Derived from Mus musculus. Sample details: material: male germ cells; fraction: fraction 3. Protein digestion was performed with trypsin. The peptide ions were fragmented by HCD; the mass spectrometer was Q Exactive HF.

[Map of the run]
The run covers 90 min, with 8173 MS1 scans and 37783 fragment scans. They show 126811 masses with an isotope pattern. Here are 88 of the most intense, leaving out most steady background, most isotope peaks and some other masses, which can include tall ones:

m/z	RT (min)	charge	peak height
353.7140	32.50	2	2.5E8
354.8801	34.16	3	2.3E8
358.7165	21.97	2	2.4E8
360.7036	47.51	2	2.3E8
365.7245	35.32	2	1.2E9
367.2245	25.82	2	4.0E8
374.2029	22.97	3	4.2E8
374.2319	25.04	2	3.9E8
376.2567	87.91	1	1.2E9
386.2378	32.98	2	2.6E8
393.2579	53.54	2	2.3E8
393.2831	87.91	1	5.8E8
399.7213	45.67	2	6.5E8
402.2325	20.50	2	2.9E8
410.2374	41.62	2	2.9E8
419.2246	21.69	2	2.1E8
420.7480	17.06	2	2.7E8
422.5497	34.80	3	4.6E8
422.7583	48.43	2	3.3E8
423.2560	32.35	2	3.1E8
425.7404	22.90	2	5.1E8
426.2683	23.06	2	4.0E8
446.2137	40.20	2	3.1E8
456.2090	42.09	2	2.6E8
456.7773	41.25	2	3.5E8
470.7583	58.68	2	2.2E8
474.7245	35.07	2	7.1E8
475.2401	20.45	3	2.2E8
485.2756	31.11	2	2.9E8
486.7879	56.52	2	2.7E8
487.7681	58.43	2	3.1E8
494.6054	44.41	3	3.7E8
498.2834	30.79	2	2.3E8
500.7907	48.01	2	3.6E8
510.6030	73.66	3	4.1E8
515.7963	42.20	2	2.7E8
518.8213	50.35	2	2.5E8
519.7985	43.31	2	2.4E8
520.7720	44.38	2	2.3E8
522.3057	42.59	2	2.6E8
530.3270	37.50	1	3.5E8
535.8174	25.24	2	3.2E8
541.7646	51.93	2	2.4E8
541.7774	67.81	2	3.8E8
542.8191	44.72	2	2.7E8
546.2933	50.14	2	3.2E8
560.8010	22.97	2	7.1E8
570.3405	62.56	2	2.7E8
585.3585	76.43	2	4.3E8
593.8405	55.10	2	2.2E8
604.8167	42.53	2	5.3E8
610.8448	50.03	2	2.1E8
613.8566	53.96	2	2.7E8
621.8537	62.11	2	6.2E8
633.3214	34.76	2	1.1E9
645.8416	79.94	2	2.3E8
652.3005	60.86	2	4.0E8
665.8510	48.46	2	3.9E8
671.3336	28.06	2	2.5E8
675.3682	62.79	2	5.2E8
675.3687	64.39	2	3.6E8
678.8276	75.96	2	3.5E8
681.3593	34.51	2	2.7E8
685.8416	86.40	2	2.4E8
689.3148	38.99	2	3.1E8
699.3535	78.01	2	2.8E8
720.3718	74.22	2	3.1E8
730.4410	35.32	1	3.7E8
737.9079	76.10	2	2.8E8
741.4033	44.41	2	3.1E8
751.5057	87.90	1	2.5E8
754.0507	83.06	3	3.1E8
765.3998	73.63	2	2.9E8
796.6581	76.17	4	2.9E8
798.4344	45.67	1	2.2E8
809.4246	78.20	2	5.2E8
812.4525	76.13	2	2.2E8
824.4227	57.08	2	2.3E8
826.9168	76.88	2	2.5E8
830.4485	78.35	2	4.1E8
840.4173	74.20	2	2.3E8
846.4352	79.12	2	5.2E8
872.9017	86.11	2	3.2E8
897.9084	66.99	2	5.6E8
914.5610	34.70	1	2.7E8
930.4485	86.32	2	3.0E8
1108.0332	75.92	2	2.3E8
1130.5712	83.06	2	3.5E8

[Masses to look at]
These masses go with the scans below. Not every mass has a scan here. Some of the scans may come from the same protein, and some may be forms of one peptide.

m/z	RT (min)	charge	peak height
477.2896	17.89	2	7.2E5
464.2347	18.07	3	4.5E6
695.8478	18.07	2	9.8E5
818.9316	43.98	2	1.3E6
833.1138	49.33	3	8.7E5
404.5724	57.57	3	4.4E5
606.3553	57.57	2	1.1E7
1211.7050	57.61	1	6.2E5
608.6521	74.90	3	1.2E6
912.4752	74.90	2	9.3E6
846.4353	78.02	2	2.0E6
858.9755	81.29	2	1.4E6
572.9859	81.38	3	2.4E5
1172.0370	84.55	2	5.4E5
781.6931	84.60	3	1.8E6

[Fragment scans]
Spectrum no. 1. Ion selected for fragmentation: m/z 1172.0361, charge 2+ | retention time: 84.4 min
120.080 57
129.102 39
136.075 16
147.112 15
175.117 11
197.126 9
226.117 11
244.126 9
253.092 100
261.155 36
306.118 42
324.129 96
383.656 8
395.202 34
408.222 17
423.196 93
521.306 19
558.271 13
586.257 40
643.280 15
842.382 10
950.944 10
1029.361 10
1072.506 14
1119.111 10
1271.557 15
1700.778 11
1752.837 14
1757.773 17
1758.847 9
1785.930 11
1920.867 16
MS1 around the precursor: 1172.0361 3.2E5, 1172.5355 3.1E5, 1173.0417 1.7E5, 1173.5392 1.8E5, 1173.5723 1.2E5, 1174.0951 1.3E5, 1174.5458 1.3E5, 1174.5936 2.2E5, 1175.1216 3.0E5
Assignment: HDAVYGPADTMIQYMELFNK 99%
From: Mediator of RNA polymerase II transcription subunit 20 (Med20, Q9R0X0)
Peak labels:
253.092 b2
324.129 b3
423.196 b4
120.080 immonium F
306.118 b3-H2O
586.257 b5
129.102 y1-H2O
261.155 y2
395.202 a4
521.306 y4
408.222 y3
1920.867 y16
136.075 immonium Y
147.112 y1
643.280 b6
1271.557 b12
1072.506 y8
226.117 internal GPA
1700.778 y14
842.382 y14-NH3++
244.126 y2-NH3

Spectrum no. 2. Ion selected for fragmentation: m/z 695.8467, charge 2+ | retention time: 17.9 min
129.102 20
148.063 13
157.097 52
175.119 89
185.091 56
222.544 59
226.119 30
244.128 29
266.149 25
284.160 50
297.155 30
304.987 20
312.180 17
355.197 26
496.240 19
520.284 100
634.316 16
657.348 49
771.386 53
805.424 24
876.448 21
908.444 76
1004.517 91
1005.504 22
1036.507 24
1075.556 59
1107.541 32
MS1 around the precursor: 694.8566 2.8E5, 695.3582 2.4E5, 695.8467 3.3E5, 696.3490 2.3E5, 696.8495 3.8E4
Assignment: SPVAQHNHPTFR 99%
From: Tudor domain-containing protein 1 (Tdrd1, Q99MV1)
Peak labels:
520.284 y4
175.119 y1
908.444 y7
185.091 b2
771.386 y6
157.097 a2
284.160 b3
657.348 y5
1107.541 y9
355.197 b4
266.149 b3-H2O
1036.507 y8

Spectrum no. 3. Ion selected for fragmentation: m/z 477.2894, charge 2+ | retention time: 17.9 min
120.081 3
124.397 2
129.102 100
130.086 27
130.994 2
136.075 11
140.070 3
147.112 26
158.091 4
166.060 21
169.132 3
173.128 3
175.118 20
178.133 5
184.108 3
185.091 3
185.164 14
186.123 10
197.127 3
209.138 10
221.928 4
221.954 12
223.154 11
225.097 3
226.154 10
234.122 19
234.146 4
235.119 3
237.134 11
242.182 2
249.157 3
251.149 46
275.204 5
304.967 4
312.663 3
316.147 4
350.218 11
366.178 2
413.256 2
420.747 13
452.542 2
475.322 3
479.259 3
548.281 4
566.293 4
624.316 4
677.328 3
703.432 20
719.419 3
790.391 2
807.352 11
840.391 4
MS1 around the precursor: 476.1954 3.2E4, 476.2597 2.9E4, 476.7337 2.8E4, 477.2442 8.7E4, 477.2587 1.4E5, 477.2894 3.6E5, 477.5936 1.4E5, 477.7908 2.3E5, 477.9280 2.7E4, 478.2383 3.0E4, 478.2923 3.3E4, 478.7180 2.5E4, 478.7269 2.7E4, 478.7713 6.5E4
Assignment: LHVESLKK 99%
From: Separin (Espl1, P60330)
Peak labels:
129.102 y1-H2O
251.149 b2
130.086 y1-NH3
147.112 y1
703.432 y6
420.747 y7++
350.218 b3
223.154 a2
275.204 y2
316.147 internal VES
566.293 b5
548.281 b5-H2O
475.322 y4
479.259 b4
366.178 internal HVE

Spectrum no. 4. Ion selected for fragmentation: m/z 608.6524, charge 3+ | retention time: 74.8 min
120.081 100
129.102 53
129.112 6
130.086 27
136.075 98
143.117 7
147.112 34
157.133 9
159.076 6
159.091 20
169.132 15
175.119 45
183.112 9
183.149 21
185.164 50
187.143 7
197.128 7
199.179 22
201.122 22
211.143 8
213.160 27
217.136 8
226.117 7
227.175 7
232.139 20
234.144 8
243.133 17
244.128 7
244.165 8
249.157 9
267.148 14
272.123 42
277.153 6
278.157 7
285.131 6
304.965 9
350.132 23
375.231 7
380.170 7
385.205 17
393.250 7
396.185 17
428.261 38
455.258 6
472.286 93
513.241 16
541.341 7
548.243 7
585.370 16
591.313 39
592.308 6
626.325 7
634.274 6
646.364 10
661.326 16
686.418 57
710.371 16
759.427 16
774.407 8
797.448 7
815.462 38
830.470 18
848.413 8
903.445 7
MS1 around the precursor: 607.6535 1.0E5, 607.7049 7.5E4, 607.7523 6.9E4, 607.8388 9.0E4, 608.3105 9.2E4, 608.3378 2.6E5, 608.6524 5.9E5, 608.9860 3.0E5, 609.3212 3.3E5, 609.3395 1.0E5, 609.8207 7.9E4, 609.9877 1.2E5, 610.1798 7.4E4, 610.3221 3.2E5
Assignment: VLYADYGNIETLPLSR 90%
From: Tudor domain-containing protein 1 (Tdrd1, Q99MV1)
Peak labels:
136.075 immonium Y
472.286 y4
686.418 y6
185.164 a2
175.119 y1
815.462 y7
213.160 b2
350.132 internal YAD
585.370 y5
375.231 y3
797.448 y7-H2O
455.258 y4-NH3
129.112 immonium R

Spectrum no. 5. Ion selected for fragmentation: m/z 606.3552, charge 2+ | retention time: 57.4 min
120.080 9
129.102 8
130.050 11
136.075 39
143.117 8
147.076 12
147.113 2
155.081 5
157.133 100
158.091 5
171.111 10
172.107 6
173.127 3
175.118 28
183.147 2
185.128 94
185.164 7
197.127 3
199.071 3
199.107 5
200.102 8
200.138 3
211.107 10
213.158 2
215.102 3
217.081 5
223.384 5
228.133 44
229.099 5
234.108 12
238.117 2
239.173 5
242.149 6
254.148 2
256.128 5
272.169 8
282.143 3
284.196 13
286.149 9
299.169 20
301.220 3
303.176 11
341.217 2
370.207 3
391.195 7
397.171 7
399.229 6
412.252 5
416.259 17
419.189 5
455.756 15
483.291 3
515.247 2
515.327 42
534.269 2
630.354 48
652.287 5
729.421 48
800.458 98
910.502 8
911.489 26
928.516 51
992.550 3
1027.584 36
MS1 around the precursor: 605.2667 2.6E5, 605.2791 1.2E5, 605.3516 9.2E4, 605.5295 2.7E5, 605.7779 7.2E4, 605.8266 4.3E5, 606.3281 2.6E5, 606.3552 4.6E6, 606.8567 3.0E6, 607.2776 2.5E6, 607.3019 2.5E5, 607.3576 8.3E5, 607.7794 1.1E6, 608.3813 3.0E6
Assignment: AIVQAVDVLQR 99%
From: Tudor domain-containing protein 1 (Tdrd1, Q99MV1)
Peak labels:
157.133 a2
800.458 y7
185.128 b2
928.516 y8
729.421 y6
630.354 y5
228.133 internal VQ
515.327 y4
1027.584 y9
175.118 y1
911.489 y8-NH3
299.169 internal VQA
416.259 y3
455.756 y8-H2O++
284.196 b3
303.176 y2
171.111 internal AV
286.149 y2-NH3
200.102 internal QA
143.117 internal AV-CO
910.502 y8-H2O
185.164 internal IV-CO
242.149 internal LQ
172.107 internal QA-CO
399.229 y3-NH3
158.091 y1-NH3
412.252 b4
200.138 internal VQ-CO
215.102 internal VD
483.291 b5
213.158 internal IV
341.217 internal IVQ

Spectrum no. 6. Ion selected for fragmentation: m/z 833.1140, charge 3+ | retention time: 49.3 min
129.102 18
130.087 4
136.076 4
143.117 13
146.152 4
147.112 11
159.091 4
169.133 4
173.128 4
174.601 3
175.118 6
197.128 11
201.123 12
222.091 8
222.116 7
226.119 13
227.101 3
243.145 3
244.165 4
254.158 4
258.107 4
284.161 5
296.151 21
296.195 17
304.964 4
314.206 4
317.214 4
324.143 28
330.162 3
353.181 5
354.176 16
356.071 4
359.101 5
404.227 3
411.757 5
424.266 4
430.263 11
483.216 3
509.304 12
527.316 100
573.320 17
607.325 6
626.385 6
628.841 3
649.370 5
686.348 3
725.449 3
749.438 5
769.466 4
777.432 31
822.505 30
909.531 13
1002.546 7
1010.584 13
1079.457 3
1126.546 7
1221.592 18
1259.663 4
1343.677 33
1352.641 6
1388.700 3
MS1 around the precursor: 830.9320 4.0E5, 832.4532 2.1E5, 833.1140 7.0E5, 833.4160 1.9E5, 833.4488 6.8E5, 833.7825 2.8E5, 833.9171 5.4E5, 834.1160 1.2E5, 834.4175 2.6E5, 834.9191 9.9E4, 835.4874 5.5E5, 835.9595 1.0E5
Assignment: GLPRPQQPQQEEVTSPVVPPSVK 99%
From: Nuclear receptor-binding protein (Nrbp1, Q99J45)
Peak labels:
527.316 y5
777.432 b7
822.505 y8
129.102 y1-H2O
296.195 internal PVV
354.176 internal PQQ
909.531 y9
143.117 a2
1010.584 y10
226.119 internal PQ
509.304 y5-H2O
201.123 internal VT
197.128 internal PV
147.112 y1
430.263 y4
1002.546 b9
626.385 y6
607.325 internal PRPQQ
649.370 b6
411.757 y8++
749.438 a7
284.161 internal SPV
258.107 internal QE
130.087 y1-NH3
254.158 internal PR
424.266 b4
173.128 internal VT-CO
169.133 internal PV-CO
1388.700 b12
330.162 internal EVT
483.216 internal PQQE
725.449 y7

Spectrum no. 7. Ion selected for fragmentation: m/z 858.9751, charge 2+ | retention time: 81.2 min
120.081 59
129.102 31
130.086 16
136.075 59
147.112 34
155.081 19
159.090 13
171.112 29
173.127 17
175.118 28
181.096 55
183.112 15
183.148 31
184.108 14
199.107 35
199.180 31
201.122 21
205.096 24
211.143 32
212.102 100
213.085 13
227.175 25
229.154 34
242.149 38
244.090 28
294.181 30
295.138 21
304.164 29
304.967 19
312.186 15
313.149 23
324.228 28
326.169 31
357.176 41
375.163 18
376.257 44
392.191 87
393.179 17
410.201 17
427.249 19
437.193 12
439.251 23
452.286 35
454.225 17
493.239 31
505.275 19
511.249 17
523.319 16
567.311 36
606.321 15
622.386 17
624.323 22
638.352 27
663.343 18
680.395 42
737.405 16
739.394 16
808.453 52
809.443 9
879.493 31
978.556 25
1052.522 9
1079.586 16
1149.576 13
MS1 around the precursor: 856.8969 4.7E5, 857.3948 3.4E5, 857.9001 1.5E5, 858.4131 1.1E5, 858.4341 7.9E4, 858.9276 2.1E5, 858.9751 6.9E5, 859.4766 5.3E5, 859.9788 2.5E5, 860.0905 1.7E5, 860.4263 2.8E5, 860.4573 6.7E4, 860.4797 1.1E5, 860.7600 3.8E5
Assignment: IQDPLLQAVTPNPTLP 99%
From: tRNA (guanine-N(7)-)-methyltransferase (Mettl1, Q9Z120)
Peak labels:
808.453 b7
680.395 b6
357.176 b3
242.149 b2
567.311 b5
452.286 internal PLLQ
229.154 y2
211.143 y2-H2O
879.493 b8
326.169 internal DPL
324.228 internal PLL
638.352 y6
978.556 b9
439.251 internal DPLL
313.149 internal TPN
295.138 internal TPN-H2O
427.249 y4
410.201 internal TPNP
622.386 internal PLLQAV
454.225 b4
523.319 internal PLLQA
739.394 y7
312.186 y3-H2O

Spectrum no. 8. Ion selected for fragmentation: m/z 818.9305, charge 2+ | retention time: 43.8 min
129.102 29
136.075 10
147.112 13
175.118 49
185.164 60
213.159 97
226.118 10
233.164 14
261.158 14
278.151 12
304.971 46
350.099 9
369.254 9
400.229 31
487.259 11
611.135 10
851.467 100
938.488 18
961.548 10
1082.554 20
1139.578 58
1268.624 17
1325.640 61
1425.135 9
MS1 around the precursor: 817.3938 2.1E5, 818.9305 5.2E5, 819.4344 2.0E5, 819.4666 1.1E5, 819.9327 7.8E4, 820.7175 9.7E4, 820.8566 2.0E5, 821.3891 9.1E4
Assignment: VLVGEGGSSPGPLSPQR 99%
From: Separin (Espl1, P60330)
Peak labels:
851.467 y8
213.159 b2
1325.640 y14
185.164 a2
1139.578 y12
175.118 y1
400.229 y3
1082.554 y11
1268.624 y13
487.259 y4
226.118 internal PQ
369.254 b4

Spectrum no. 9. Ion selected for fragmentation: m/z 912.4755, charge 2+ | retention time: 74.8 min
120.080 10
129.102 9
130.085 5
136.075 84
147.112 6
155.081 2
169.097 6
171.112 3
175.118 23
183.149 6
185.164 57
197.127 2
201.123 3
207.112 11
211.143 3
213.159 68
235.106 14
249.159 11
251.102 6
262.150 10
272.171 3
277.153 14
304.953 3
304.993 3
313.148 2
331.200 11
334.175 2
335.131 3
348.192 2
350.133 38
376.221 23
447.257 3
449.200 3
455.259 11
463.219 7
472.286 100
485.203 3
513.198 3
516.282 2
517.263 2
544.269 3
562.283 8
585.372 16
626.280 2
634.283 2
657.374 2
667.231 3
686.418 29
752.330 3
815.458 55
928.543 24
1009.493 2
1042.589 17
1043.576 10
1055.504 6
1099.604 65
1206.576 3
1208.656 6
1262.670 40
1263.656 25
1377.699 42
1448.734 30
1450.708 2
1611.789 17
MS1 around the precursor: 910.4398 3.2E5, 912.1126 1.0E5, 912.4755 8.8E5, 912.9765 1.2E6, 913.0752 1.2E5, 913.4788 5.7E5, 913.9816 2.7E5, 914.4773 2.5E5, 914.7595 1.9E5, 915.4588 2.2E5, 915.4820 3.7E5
Same neutral mass as scan 4, in a different charge state and at about the same time. The peaks in common include scan 4's b2, y1, y4, y5, y6 and y7.
Assignment: VLYADYGNIETLPLSR 99%
From: Tudor domain-containing protein 1 (Tdrd1, Q99MV1)
Peak labels:
472.286 y4
136.075 immonium Y
213.159 b2
1099.604 y10
185.164 a2
815.458 y7
1377.699 y12
1262.670 y11
350.133 internal YAD
1448.734 y13
686.418 y6
928.543 y8
376.221 b3
175.118 y1
1611.789 y14
1042.589 y9
585.372 y5
235.106 internal YA
277.153 internal LY
207.112 internal YA-CO
455.259 y4-NH3
249.159 internal LY-CO
262.150 y2
562.283 b5
463.219 internal LYAD
183.149 internal LP-CO
335.131 internal YGN
544.269 b5-H2O
201.123 internal LS
513.198 internal YADY
211.143 internal LP
447.257 b4
1009.493 b9
348.192 internal LYA

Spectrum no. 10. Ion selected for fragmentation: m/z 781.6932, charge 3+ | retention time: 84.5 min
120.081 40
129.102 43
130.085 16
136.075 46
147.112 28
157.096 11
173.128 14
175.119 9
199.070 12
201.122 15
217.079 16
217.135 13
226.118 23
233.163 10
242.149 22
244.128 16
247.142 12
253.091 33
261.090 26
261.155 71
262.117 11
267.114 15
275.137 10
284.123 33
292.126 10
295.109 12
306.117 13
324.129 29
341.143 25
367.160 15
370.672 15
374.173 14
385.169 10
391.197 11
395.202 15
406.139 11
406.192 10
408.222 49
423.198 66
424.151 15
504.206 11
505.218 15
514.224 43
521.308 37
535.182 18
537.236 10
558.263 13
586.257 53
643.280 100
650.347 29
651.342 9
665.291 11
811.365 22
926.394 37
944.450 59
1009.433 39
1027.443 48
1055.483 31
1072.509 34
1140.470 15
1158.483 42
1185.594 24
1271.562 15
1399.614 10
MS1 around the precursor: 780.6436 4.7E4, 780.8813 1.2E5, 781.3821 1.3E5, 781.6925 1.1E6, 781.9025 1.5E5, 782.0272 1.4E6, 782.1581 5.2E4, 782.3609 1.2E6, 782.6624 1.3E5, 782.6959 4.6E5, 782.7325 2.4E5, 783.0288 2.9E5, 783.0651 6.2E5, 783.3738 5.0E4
Same neutral mass as scan 1, in a different charge state and at about the same time. The peaks in common include that scan's b5, b6, b12, y1, y2, y3, y4 and y8.
Assignment: HDAVYGPADTMIQYMELFNK 99%
From: Mediator of RNA polymerase II transcription subunit 20 (Med20, Q9R0X0)
Peak labels:
643.280 b6
261.155 y2
423.198 b4
944.450 y7
586.257 b5
408.222 y3
1027.443 b10
136.075 immonium Y
129.102 y1-H2O
514.224 b10++
1158.483 b11
120.081 immonium F
1009.433 b10-H2O
926.394 b9
521.308 y4
1072.509 y8
253.091 b2
284.123 internal PAD
1055.483 y8-NH3
324.129 b3
650.347 y5
147.112 y1
261.090 internal ME
341.143 internal GPAD
1185.594 y9
226.118 internal GPA
242.149 internal IQ
811.365 b8
217.079 internal DT
244.128 y2-NH3
130.085 y1-NH3
395.202 a4
1271.562 b12
370.672 b7++
424.151 internal YME
267.114 internal YM-CO
505.218 b10-H2O++
1140.470 b11-H2O
374.173 internal MEL
558.263 a5
306.117 b3-H2O
295.109 internal YM
199.070 internal DT-H2O
262.117 internal FN
406.139 internal YME-H2O
391.197 y6++
385.169 internal PADT
1399.614 b13
292.126 internal QY
406.192 b8++
537.236 internal YMEL

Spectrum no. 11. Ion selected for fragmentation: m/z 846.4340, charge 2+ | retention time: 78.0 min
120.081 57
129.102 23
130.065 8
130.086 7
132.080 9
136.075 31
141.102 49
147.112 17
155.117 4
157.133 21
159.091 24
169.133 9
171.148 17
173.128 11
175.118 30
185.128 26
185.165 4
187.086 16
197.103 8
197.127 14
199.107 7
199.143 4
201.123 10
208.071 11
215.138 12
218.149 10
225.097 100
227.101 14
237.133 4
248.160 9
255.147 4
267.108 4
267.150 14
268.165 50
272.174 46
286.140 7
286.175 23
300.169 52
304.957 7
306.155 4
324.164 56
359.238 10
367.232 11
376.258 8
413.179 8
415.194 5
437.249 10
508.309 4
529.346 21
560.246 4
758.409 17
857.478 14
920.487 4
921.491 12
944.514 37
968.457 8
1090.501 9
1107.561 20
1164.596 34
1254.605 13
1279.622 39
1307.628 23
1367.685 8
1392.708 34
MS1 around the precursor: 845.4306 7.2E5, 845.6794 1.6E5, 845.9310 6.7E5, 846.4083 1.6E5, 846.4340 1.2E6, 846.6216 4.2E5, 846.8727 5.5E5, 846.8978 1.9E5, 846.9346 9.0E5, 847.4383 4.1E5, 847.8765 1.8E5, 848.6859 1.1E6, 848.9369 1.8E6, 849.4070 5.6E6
Assignment: LWLDGYSVNDAVALR 99%
From: Acidic fibroblast growth factor intracellular-binding protein (Fibp, Q9JI19)
Peak labels:
300.169 b2
272.174 a2
1279.622 y12
944.514 y9
1392.708 y13
1164.596 y11
136.075 immonium Y
175.118 y1
159.091 immonium W
529.346 y5
1107.561 y10
758.409 y7
857.478 y8
359.238 y3
286.140 internal LDG
415.194 internal WLD

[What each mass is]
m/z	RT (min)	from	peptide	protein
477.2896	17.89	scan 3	LHVESLKK	Espl1
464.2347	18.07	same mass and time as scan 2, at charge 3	SPVAQHNHPTFR	Tdrd1
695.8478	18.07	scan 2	SPVAQHNHPTFR	Tdrd1
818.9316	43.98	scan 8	VLVGEGGSSPGPLSPQR	Espl1
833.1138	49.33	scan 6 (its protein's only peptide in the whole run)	GLPRPQQPQQEEVTSPVVPPSVK	Nrbp1 (rests on one peptide)
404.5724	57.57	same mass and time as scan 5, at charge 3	AIVQAVDVLQR	Tdrd1
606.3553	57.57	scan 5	AIVQAVDVLQR	Tdrd1
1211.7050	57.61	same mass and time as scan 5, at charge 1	AIVQAVDVLQR	Tdrd1
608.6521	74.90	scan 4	VLYADYGNIETLPLSR	Tdrd1
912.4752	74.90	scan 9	VLYADYGNIETLPLSR	Tdrd1
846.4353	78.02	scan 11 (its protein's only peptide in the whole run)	LWLDGYSVNDAVALR	Fibp (rests on one peptide)
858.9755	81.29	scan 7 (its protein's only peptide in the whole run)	IQDPLLQAVTPNPTLP	Mettl1 (rests on one peptide)
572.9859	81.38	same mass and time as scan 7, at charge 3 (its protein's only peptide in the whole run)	IQDPLLQAVTPNPTLP	Mettl1 (rests on one peptide)
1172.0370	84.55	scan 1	HDAVYGPADTMIQYMELFNK	Med20
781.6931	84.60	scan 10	HDAVYGPADTMIQYMELFNK	Med20

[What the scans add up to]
- Scans 2, 4, 5 and 9: 3 peptides of Tudor domain-containing protein 1 (Tdrd1, Q99MV1). These scans cover residues 35-46, 327-337 and 1014-1029 of its 1172 residues.
- Scans 3 and 8: 2 peptides of Separin (Espl1, P60330). These scans cover residues 231-247 and 504-511 of its 2118 residues.